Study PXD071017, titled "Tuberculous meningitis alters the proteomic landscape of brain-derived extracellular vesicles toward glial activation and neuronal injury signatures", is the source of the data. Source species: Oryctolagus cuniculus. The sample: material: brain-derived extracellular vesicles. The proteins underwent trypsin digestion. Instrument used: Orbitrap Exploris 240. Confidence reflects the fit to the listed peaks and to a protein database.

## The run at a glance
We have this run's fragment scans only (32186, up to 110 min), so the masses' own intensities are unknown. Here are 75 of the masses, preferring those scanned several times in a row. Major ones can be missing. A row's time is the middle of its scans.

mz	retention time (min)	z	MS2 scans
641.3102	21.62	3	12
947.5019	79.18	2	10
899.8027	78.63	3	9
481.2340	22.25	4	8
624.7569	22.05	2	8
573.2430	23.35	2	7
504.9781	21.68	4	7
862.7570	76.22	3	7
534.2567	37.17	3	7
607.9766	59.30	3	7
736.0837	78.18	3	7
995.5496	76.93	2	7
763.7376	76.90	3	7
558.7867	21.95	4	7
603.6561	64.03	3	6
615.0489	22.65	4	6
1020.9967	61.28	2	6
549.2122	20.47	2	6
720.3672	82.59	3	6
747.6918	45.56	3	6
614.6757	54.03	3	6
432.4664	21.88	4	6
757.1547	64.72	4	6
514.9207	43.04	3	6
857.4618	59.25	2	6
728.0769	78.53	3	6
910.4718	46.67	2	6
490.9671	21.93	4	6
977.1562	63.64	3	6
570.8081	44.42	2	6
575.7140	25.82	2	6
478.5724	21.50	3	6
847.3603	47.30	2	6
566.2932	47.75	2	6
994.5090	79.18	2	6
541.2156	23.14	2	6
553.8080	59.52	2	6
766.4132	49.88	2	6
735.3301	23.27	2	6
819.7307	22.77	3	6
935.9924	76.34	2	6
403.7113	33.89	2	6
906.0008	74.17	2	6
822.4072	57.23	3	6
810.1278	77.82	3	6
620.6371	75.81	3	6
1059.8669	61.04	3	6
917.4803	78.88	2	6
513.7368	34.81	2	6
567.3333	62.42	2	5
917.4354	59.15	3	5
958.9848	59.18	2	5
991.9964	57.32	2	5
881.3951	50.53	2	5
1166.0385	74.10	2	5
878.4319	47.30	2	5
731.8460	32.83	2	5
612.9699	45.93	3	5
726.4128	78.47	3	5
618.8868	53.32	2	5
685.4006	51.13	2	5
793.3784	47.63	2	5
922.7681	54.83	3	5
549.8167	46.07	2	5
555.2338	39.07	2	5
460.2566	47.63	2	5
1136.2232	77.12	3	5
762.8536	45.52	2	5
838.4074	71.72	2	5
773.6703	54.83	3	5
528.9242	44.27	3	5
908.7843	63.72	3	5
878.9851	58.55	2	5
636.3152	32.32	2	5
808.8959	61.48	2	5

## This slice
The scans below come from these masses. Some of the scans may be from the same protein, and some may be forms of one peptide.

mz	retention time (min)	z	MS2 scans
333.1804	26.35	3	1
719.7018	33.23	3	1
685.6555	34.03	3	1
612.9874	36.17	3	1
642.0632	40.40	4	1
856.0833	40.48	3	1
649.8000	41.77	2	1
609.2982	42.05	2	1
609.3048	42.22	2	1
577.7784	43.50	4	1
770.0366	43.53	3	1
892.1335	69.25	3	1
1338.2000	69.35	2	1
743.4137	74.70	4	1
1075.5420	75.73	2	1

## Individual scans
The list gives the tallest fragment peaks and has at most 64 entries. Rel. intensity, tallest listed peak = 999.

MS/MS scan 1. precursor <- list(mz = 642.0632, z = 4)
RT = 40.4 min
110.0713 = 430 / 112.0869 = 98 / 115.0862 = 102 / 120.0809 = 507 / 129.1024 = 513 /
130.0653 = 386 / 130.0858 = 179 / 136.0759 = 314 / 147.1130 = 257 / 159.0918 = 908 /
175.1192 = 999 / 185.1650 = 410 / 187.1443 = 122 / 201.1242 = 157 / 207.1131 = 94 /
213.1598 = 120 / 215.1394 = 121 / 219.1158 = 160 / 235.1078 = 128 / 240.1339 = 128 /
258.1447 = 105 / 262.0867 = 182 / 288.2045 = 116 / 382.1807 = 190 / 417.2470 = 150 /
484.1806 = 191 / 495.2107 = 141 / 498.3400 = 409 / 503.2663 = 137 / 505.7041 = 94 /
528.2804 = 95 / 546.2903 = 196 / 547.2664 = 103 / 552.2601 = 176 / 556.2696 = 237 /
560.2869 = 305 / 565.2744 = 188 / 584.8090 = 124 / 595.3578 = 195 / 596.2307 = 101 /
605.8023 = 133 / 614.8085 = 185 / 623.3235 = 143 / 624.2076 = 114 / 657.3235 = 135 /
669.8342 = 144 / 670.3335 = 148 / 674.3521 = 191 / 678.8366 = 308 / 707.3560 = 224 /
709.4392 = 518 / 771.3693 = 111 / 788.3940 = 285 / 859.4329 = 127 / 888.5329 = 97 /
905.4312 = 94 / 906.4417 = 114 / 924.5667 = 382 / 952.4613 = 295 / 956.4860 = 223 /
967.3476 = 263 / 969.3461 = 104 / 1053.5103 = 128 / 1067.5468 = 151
Candidate: EKHQPHEVGSVQWAGSTFGPMQK - fairly confident, 90%
Identified fragments:
147.1130,y1
503.2663,y4
560.2869,y5
707.3560,y6
952.4613,y9
258.1447,b2
565.2744,b10++
614.8085,b11++
678.8366,b12++
129.1024,y1-H2O
130.0858,y1-NH3
240.1339,b2-H2O
556.2696,b10-H2O++
605.8023,b11-H2O++
669.8342,b12-H2O++
110.0713,H immonium
120.0809,F immonium
159.0918,W immonium
670.3335,b12-H2O++ isotope

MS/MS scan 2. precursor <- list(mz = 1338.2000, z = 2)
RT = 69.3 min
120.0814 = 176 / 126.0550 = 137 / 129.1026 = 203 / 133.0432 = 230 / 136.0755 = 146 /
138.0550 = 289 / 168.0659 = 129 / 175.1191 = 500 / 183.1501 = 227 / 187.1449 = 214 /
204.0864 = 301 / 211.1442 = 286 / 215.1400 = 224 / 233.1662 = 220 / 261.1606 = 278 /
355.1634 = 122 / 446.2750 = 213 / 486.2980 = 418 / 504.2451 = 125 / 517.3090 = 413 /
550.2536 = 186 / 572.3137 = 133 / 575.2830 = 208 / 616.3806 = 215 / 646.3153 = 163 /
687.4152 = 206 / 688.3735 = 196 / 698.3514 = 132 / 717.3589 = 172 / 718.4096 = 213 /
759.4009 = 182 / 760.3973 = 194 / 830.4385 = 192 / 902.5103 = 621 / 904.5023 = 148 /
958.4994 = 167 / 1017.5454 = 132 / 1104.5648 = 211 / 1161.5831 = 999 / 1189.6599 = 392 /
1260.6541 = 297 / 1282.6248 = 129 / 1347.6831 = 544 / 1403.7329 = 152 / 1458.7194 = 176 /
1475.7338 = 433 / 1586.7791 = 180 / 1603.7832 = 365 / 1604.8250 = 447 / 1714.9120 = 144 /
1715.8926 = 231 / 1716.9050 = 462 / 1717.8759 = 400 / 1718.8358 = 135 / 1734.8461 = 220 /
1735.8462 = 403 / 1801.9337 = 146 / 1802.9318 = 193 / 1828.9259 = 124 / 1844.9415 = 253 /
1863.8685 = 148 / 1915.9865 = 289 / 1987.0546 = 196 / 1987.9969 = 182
Candidate: FLIGDAAAAQLQQSVGSDSQAVASALR via the M+1 peak - confident, 99%
Identified fragments:
175.1191,y1
446.2750,y4
517.3090,y5
616.3806,y6
687.4152,y7
902.5103,y9
1017.5454,y10
1104.5648,y11
1161.5831,y12
1260.6541,y13
1347.6831,y14
1475.7338,y15
1603.7832,y16
1716.9050,y17
1844.9415,y18
1915.9865,y19
1987.0546,y20
261.1606,b2
688.3735,b7
759.4009,b8
830.4385,b9
958.4994,b10
1987.9969,b20
1458.7194,y15-NH3
1586.7791,y16-NH3
233.1662,a2
120.0814,F immonium
760.3973,b8 isotope

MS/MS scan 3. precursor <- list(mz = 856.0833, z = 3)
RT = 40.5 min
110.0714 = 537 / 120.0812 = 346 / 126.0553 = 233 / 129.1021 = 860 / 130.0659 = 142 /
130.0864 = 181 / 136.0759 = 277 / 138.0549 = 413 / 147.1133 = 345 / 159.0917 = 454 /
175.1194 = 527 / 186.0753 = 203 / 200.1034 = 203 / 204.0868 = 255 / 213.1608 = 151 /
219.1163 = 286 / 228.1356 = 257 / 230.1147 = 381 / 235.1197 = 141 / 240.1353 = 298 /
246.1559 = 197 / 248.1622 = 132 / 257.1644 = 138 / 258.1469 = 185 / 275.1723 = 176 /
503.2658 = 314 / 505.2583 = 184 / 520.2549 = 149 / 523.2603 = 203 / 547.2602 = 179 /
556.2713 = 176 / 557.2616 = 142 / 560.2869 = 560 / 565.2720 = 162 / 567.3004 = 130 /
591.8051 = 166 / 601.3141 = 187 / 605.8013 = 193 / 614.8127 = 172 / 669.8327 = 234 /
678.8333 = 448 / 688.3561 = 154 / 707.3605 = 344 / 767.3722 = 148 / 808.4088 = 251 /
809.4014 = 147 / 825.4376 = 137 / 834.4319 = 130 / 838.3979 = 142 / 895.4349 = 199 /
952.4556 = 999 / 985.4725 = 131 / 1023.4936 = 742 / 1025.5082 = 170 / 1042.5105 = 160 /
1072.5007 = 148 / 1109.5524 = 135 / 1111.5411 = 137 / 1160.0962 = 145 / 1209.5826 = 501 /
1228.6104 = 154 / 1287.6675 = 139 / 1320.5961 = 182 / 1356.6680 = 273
Candidate: EKHQPHEVGSVQWAGSTFGPMQK via the M+1 peak - confident, 99%
Identified fragments:
147.1133,y1
275.1723,y2
503.2658,y4
560.2869,y5
707.3605,y6
808.4088,y7
895.4349,y8
952.4556,y9
1023.4936,y10
1209.5826,y11
258.1469,b2
523.2603,b4
985.4725,b8
1042.5105,b9
565.2720,b10++
1228.6104,b11
614.8127,b11++
1356.6680,b12
678.8333,b12++
129.1021,y1-H2O
130.0864,y1-NH3
1320.5961,y12-NH3
240.1353,b2-H2O
505.2583,b4-H2O
1111.5411,b10-H2O
556.2713,b10-H2O++
605.8013,b11-H2O++
669.8327,b12-H2O++
228.1356,internal-VQ
235.1197,internal-PH
520.2549,internal-PHEVG
110.0714,H immonium
120.0812,F immonium
159.0917,W immonium

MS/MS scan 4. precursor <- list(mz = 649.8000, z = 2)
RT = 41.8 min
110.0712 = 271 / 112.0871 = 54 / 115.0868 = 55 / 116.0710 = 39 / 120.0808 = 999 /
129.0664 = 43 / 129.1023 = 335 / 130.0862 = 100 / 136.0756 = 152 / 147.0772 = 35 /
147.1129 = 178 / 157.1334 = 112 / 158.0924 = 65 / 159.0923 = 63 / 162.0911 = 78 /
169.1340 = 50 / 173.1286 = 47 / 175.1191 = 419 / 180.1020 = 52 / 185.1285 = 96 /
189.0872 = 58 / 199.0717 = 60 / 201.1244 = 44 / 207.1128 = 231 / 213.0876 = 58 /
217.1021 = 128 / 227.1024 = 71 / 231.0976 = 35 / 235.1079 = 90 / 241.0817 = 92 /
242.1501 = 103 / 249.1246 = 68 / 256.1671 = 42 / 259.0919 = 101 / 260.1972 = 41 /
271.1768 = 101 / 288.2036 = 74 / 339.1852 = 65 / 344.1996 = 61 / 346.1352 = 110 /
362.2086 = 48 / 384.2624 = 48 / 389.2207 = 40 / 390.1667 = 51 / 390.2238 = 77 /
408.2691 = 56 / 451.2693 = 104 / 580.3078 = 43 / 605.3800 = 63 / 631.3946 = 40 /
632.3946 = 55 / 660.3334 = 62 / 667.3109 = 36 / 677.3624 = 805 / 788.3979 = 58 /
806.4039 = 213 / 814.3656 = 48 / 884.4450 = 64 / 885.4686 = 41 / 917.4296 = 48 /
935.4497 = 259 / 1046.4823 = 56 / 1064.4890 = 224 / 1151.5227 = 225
Candidate: FSEEEPEYLR - confident, 99%
Identified fragments:
175.1191,y1
288.2036,y2
451.2693,y3
580.3078,y4
677.3624,y5
339.1852,y5++
806.4039,y6
935.4497,y7
1064.4890,y8
1151.5227,y9
235.1079,b2
158.0924,y1-NH3
271.1768,y2-NH3
660.3334,y5-NH3
788.3979,y6-H2O
917.4296,y7-H2O
1046.4823,y8-H2O
207.1128,a2
227.1024,internal-EP
231.0976,internal-EE-CO
241.0817,internal-EE-H2O
259.0919,internal-EE
390.1667,internal-PEY
112.0871,R-NH3 immonium
120.0808,F immonium
136.0756,Y immonium

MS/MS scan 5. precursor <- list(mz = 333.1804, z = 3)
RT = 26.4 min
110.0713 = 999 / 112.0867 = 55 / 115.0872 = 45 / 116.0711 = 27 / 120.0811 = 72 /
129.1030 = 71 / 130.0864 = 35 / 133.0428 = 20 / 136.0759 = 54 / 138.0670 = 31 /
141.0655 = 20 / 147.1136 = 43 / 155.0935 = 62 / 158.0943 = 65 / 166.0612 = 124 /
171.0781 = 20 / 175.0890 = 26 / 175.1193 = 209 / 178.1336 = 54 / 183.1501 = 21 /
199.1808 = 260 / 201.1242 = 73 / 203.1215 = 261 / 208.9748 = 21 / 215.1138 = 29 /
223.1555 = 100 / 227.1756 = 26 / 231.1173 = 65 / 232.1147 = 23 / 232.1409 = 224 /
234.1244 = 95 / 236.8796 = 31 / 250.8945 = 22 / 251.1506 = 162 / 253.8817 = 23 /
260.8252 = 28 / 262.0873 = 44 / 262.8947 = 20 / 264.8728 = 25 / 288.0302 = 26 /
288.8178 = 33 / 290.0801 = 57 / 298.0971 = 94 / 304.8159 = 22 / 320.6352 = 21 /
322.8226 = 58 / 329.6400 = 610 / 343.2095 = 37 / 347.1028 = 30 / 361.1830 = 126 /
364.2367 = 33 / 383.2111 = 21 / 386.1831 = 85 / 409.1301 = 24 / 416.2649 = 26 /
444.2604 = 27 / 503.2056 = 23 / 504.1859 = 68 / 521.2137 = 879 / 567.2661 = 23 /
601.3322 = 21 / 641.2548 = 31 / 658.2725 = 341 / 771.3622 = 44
Candidate: LLLHC(+57.02)EGR - confident, 99%
Identified fragments:
175.1193,y1
232.1409,y2
361.1830,y3
521.2137,y4
658.2725,y5
329.6400,y5++
771.3622,y6
386.1831,y6++
227.1756,b2
158.0943,y1-NH3
215.1138,y2-NH3
503.2056,y4-H2O
504.1859,y4-NH3
320.6352,y5-H2O++
199.1808,a2
223.1555,internal-LH-CO
251.1506,internal-LH
262.0873,internal-C(+57.02)E-CO
290.0801,internal-C(+57.02)E
298.0971,internal-HC(+57.02)
347.1028,internal-C(+57.02)EG
364.2367,internal-LLH
110.0713,H immonium
112.0867,R-NH3 immonium
133.0428,C(cam) immonium

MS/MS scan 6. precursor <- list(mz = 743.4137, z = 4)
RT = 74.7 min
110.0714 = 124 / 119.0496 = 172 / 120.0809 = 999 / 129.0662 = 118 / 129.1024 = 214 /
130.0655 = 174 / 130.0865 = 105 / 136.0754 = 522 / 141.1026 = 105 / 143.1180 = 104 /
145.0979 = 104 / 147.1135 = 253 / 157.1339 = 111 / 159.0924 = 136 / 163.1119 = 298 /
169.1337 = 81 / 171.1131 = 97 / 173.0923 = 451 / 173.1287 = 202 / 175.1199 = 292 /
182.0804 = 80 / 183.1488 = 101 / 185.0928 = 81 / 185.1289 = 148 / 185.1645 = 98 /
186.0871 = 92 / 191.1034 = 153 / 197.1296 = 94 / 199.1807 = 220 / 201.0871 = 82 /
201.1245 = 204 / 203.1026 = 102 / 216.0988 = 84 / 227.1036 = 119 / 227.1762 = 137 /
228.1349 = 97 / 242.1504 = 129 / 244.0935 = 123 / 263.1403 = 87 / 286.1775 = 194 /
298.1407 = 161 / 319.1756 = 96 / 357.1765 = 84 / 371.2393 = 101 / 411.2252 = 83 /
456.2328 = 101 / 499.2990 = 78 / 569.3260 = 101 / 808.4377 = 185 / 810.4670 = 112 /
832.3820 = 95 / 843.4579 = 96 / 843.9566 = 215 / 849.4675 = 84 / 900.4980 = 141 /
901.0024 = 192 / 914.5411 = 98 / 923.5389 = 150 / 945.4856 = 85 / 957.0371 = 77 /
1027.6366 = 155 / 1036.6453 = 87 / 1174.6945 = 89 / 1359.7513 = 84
Candidate: FSTAQPEALLLLAAGQADHLLLQLHSGR - fairly confident, 90%
Identified fragments:
175.1199,y1
319.1756,y3
456.2328,y4
569.3260,y5
810.4670,y7
923.5389,y8
1036.6453,y9
1359.7513,y12
808.4377,y15++
843.9566,y16++
900.4980,y17++
957.0371,y18++
832.3820,b8
945.4856,b9
298.1407,internal-PEA
411.2252,internal-PEAL
110.0714,H immonium
120.0809,F immonium
901.0024,y17++ isotope

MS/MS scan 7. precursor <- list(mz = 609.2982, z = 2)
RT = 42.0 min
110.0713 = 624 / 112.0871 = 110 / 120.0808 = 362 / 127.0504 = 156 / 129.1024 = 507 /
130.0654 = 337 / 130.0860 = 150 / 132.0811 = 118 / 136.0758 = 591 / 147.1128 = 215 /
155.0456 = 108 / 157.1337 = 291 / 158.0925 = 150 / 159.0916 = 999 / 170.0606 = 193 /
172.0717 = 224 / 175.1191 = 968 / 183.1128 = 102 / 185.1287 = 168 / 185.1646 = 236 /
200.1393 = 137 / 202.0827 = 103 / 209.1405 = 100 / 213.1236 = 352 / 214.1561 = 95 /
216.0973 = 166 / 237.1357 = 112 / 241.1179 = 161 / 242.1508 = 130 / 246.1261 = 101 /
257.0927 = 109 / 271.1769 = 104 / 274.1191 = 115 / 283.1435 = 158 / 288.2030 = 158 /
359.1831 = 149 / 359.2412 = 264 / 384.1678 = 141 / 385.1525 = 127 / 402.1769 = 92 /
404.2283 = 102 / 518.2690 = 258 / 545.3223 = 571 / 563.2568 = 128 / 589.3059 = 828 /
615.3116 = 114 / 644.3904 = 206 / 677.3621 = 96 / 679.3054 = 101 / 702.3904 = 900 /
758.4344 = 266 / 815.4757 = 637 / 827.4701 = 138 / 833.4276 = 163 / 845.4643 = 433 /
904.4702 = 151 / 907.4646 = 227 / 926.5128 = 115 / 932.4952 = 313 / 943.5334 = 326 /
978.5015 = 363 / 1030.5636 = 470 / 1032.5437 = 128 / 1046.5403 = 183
Candidate: GNNSSNVWALR - fairly confident, 90%
Identified fragments:
175.1191,y1
288.2030,y2
359.2412,y3
545.3223,y4
644.3904,y5
758.4344,y6
845.4643,y7
932.4952,y8
1046.5403,y9
172.0717,b2
158.0925,y1-NH3
271.1769,y2-NH3
155.0456,b2-NH3
112.0871,R-NH3 immonium
159.0916,W immonium
Further peaks fit a co-eluting peptide: WSQLLANSAAR/2 at m/z 608.82, with b2 274.1191, b3 402.1769, y4 404.2283, y5 518.2690, y6 589.3059, y7 702.3904, y8 815.4757, y9 943.5334, y10 1030.5636

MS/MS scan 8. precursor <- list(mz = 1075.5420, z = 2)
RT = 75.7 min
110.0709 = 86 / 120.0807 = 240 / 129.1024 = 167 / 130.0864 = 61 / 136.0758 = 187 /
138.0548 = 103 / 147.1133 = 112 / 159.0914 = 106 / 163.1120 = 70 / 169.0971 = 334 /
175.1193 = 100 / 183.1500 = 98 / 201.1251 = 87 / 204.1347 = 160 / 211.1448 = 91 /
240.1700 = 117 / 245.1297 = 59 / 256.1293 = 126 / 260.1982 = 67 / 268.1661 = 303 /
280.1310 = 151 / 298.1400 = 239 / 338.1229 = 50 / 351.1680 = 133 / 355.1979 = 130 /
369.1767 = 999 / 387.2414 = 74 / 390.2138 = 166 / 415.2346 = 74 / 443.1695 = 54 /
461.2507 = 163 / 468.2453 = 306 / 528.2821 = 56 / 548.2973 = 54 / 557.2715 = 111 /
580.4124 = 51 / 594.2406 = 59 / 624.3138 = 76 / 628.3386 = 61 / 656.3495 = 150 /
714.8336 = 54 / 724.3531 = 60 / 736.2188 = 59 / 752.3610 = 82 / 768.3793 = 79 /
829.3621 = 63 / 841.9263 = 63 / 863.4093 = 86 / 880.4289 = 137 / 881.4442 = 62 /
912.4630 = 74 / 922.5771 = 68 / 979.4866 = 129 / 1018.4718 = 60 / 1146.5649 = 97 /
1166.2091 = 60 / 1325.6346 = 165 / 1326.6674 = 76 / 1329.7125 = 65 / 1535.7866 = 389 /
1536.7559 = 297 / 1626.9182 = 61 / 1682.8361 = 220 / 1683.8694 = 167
Candidate: (+42.01)-ASPAVFPLSC(+57.02)VVQQYAWGK - confident, 99%
Identified fragments:
147.1133,y1
204.1347,y2
390.2138,y3
461.2507,y4
624.3138,y5
752.3610,y6
880.4289,y7
979.4866,y8
1325.6346,y11
1535.7866,y13
768.3793,y13++
1682.8361,y14
841.9263,y14++
298.1400,b3
369.1767,b4
468.2453,b5
129.1024,y1-H2O
130.0864,y1-NH3
863.4093,y7-NH3
280.1310,b3-H2O
351.1680,b4-H2O
169.0971,internal-PA
183.1500,internal-PL-CO
201.1251,internal-LS
211.1448,internal-PL
245.1297,internal-FP
256.1293,internal-SPA
268.1661,internal-PAV
355.1979,internal-SPAV
415.2346,internal-PAVF
557.2715,internal-PLSC(+57.02)V
120.0807,F immonium
136.0758,Y immonium
159.0914,W immonium

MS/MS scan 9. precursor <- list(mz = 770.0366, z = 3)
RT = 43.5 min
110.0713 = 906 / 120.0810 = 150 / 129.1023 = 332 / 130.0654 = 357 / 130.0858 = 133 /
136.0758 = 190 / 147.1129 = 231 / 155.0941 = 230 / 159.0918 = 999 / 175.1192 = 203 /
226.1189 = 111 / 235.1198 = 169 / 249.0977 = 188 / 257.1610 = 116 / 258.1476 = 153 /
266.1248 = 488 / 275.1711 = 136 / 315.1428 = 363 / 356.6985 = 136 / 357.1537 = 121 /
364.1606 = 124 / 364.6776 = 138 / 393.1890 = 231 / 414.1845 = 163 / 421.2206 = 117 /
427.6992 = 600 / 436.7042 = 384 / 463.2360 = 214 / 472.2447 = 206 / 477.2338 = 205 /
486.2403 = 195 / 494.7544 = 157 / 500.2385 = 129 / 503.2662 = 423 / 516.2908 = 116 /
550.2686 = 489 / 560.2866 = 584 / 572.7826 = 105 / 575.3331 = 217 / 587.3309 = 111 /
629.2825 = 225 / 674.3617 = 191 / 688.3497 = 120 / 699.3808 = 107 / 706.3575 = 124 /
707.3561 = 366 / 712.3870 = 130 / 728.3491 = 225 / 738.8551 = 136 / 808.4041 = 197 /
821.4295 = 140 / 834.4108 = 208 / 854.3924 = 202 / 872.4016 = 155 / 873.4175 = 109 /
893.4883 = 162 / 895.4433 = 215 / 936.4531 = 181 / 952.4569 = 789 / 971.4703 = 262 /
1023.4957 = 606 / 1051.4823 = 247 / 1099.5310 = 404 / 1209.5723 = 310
Relative to scan 1, the neutral mass is about 257.14 Da lighter. Shared peaks include that scan's y1, y4, y5, y6 and y9. Moved by the same mass, divided by the ion's charge: that scan's b10++ to 436.7042 (b8++ here), b11++ to 486.2403 (b9++ here), b12++ to 550.2686 (b10++ here).
Candidate: HQPHEVGSVQWAGSTFGPMQK - confident, 99%
Identified fragments:
147.1129,y1
275.1711,y2
503.2662,y4
560.2866,y5
707.3561,y6
808.4041,y7
895.4433,y8
952.4569,y9
1023.4957,y10
1209.5723,y11
266.1248,b2
500.2385,b4
629.2825,b5
315.1428,b5++
728.3491,b6
364.6776,b6++
393.1890,b7++
872.4016,b8
436.7042,b8++
971.4703,b9
486.2403,b9++
1099.5310,b10
550.2686,b10++
129.1023,y1-H2O
130.0858,y1-NH3
257.1610,y2-H2O
258.1476,y2-NH3
249.0977,b2-NH3
854.3924,b8-H2O
427.6992,b8-H2O++
477.2338,b9-H2O++
472.2447,a4
226.1189,internal-QP
235.1198,internal-PH
364.1606,internal-PHE
414.1845,internal-GPMQ
110.0713,H immonium
120.0810,F immonium
159.0918,W immonium

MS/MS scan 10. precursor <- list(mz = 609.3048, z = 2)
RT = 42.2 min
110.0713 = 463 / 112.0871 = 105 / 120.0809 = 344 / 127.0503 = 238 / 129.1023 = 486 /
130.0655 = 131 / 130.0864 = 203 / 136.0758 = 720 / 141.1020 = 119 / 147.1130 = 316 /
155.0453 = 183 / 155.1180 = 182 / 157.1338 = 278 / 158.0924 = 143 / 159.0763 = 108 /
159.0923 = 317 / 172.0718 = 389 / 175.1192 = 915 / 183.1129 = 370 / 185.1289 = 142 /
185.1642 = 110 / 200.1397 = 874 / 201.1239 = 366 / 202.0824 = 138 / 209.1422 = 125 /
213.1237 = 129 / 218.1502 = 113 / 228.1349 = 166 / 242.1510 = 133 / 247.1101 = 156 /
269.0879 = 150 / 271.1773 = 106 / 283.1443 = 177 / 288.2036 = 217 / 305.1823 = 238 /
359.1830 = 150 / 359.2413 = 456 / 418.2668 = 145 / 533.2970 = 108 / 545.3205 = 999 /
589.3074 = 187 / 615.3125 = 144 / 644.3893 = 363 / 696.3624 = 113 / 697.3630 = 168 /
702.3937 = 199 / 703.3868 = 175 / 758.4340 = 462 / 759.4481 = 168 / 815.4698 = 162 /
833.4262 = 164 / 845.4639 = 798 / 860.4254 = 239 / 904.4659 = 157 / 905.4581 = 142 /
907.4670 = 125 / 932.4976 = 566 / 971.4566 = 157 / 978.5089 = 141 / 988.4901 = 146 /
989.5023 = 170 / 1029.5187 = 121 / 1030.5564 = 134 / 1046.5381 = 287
Same precursor as scan 7 and at about the same time. The peaks in common include that scan's y2, y3, y4, y5, y6, y7, y8 and y9.
Candidate: GNNSSNVWALR - confident, 99%
Identified fragments:
175.1192,y1
288.2036,y2
359.2413,y3
545.3205,y4
644.3893,y5
758.4340,y6
845.4639,y7
932.4976,y8
1046.5381,y9
172.0718,b2
158.0924,y1-NH3
271.1773,y2-NH3
1029.5187,y9-NH3
155.0453,b2-NH3
269.0879,b3-NH3
112.0871,R-NH3 immonium
159.0923,W immonium

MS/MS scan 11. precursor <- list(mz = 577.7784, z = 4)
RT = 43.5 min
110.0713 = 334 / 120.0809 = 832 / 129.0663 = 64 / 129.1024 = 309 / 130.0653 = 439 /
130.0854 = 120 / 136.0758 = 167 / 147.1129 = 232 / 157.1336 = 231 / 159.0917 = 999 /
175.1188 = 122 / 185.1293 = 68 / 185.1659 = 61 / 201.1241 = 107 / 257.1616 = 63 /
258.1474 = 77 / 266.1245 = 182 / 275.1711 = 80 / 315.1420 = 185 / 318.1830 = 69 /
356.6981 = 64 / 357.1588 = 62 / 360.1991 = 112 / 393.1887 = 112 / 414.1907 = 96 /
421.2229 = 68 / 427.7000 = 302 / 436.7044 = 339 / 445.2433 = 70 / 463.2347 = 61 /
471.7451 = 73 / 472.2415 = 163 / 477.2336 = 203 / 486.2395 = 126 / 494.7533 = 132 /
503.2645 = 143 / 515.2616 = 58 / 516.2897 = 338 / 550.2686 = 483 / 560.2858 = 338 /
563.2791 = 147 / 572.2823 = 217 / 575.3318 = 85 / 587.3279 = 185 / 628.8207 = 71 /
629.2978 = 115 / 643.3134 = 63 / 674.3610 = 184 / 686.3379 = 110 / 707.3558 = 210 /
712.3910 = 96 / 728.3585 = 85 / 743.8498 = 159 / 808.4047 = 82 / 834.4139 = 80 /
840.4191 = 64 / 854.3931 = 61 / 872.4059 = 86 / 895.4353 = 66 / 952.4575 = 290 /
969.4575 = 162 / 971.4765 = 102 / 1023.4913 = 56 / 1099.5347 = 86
Same neutral mass as scan 9, in a different charge state and at about the same time. Recurring here: scan 9's y2, y4, y5, y6, y7, y8, y9 and y10.
Candidate: HQPHEVGSVQWAGSTFGPMQK - confident, 99%
Identified fragments:
147.1129,y1
275.1711,y2
503.2645,y4
560.2858,y5
707.3558,y6
808.4047,y7
895.4353,y8
952.4575,y9
1023.4913,y10
840.4191,y16++
266.1245,b2
315.1420,b5++
728.3585,b6
393.1887,b7++
872.4059,b8
436.7044,b8++
971.4765,b9
486.2395,b9++
1099.5347,b10
550.2686,b10++
643.3134,b11++
129.1024,y1-H2O
130.0854,y1-NH3
257.1616,y2-H2O
258.1474,y2-NH3
854.3931,b8-H2O
427.7000,b8-H2O++
477.2336,b9-H2O++
129.0663,internal-AG
357.1588,internal-PMQ
110.0713,H immonium
120.0809,F immonium
159.0917,W immonium

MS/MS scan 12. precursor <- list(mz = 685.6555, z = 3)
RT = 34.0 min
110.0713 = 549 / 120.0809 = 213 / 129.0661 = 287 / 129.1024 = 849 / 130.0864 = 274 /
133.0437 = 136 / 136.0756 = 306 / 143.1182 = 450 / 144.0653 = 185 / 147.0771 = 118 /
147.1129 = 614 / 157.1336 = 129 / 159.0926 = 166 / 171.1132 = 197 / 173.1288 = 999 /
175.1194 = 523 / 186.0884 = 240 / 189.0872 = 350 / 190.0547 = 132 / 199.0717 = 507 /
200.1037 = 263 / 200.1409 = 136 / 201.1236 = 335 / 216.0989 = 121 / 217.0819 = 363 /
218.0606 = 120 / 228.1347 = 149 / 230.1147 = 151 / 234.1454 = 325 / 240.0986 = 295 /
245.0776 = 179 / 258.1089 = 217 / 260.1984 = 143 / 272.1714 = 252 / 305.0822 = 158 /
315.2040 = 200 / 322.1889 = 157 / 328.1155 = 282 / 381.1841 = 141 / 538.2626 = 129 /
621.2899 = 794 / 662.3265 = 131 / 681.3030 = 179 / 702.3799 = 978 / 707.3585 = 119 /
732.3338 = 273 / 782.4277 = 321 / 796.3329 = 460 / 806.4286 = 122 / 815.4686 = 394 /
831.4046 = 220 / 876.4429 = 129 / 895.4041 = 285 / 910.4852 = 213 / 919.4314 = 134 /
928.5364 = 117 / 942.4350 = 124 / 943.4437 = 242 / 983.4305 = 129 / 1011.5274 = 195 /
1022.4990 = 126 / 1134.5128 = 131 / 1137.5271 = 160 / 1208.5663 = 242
Candidate: SLGQMTTQADTDVETSKDK - fairly confident, 90%
Identified fragments:
147.1129,y1
707.3585,y6
806.4286,y7
1022.4990,y9
1137.5271,y10
1208.5663,y11
201.1236,b2
1134.5128,b11
129.1024,y1-H2O
130.0864,y1-NH3
173.1288,a2

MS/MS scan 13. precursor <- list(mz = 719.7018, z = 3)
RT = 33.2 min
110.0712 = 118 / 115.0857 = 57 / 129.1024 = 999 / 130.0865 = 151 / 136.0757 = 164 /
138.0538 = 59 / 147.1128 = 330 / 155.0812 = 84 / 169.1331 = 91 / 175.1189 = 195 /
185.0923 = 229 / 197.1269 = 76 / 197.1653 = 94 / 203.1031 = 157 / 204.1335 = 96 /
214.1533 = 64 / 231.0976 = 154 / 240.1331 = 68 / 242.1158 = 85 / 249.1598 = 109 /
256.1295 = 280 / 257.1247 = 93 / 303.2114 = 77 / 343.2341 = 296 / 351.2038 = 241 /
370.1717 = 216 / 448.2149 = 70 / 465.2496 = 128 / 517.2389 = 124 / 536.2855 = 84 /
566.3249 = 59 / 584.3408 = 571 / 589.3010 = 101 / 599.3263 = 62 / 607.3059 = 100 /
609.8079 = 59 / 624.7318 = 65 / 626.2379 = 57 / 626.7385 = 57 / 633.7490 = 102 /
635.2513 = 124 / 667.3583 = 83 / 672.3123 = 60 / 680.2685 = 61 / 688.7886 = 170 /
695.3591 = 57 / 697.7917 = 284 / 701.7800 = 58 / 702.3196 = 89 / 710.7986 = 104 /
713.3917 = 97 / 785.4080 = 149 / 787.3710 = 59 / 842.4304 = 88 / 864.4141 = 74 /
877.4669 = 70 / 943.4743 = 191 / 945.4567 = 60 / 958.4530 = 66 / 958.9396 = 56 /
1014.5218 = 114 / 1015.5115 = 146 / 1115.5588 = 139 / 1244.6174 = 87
Candidate: KLELDGEKETATEEPGSPVK - confident, 99%
Identified fragments:
147.1128,y1
343.2341,y3
584.3408,y6
713.3917,y7
842.4304,y8
943.4743,y9
1014.5218,y10
1115.5588,y11
1244.6174,y12
958.4530,y18++
785.4080,b7
787.3710,b14++
864.4141,b16++
129.1024,y1-H2O
130.0865,y1-NH3
566.3249,y6-H2O
695.3591,y7-H2O
242.1158,internal-PGS

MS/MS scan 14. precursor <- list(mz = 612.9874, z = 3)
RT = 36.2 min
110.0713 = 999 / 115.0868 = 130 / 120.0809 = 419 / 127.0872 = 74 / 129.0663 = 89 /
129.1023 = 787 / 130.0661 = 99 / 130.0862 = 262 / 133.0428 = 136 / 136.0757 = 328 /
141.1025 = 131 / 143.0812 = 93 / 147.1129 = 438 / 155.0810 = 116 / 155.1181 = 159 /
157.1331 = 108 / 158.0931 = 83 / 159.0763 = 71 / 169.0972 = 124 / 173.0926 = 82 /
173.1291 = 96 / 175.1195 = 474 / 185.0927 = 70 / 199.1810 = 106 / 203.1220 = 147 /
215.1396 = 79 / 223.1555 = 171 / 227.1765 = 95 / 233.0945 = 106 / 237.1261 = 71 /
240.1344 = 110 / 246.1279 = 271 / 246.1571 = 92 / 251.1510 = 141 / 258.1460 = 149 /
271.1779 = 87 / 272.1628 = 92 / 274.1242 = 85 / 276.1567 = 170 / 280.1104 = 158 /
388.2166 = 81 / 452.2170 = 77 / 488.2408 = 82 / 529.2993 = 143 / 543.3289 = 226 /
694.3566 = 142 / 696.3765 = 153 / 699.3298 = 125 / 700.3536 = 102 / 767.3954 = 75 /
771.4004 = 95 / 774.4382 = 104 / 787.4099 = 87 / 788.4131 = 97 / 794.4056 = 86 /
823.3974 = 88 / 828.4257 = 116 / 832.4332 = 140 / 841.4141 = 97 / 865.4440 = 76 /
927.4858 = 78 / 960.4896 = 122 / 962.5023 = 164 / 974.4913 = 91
Candidate: C(+57.02)IIHLHTPATAAVSAM(+15.99)K - fairly confident, 90%
Identified fragments:
147.1129,y1
452.2170,y4
794.4056,y8
865.4440,y9
962.5023,y10
274.1242,b2
129.1023,y1-H2O
130.0862,y1-NH3
388.2166,y4-CH4SO
133.0428,a1
246.1279,a2
240.1344,internal-AVS-H2O
258.1460,internal-AVS
110.0713,H immonium

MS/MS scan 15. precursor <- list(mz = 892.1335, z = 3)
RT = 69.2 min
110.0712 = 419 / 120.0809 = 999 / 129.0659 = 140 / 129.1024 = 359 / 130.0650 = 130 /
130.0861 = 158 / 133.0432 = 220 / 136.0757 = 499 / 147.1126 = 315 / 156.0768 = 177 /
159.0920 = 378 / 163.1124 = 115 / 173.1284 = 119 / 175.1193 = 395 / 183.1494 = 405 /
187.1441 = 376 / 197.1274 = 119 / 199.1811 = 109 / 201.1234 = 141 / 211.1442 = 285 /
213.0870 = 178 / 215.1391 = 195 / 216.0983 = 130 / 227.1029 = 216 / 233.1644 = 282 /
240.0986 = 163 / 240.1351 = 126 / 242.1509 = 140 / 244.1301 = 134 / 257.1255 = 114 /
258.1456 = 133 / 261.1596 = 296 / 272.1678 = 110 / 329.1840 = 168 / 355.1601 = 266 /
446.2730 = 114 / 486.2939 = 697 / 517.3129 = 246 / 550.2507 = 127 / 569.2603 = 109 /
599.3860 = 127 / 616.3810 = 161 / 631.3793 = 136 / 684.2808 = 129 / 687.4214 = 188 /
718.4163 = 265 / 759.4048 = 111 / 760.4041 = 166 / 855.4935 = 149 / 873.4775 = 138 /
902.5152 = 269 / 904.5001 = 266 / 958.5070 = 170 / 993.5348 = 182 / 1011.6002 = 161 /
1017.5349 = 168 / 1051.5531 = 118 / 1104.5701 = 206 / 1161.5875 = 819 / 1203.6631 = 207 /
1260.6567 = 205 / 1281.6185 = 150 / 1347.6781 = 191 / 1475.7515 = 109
Candidate: FLIGDAAAAQLQQSVGSDSQAVASALR - confident, 99%
Identified fragments:
175.1193,y1
446.2730,y4
517.3129,y5
616.3810,y6
687.4214,y7
902.5152,y9
1017.5349,y10
1104.5701,y11
1161.5875,y12
1260.6567,y13
1347.6781,y14
1475.7515,y15
261.1596,b2
759.4048,b8
958.5070,b10
233.1644,a2
240.1351,internal-VAS-H2O
242.1509,internal-AVA
244.1301,internal-SVG
258.1456,internal-VAS
329.1840,internal-AVAS
120.0809,F immonium

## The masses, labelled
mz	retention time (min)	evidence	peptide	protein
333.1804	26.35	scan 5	LLLHC(+57.02)EGR	CADM3
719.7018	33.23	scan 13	KLELDGEKETATEEPGSPVK	ADD2
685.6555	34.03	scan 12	SLGQMTTQADTDVETSKDK	ADD2
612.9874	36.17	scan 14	C(+57.02)IIHLHTPATAAVSAM(+15.99)K	ADD2
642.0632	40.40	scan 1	EKHQPHEVGSVQWAGSTFGPMQK	ADD2
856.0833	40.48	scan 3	EKHQPHEVGSVQWAGSTFGPMQK via the M+1 peak	ADD2
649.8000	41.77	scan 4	FSEEEPEYLR	ADD2
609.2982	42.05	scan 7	GNNSSNVWALR	ADD2
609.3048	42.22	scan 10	GNNSSNVWALR	ADD2
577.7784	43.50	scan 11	HQPHEVGSVQWAGSTFGPMQK	ADD2
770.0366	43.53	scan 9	HQPHEVGSVQWAGSTFGPMQK	ADD2
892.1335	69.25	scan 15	FLIGDAAAAQLQQSVGSDSQAVASALR	MPI
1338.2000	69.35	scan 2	FLIGDAAAAQLQQSVGSDSQAVASALR via the M+1 peak	MPI
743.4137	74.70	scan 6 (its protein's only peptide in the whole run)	FSTAQPEALLLLAAGQADHLLLQLHSGR	CSPG4 (rests on one peptide)
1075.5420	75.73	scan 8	(+42.01)-ASPAVFPLSC(+57.02)VVQQYAWGK	MPI

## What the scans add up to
- Scans 1, 3, 4, 7, 9, 10, 11, 12, 13 and 14: 7 peptides of Adducin 2 (ADD2, G1T7F5). These scans cover residues 24-33, 78-88, 224-240, 335-357, 576-595 and 663-681 of its 724 residues.
- Scans 2, 8 and 15: 2 peptides of Mannose-6-phosphate isomerase (MPI, G1SUK4). These scans cover residues 93-111 and 257-283 of its 511 residues.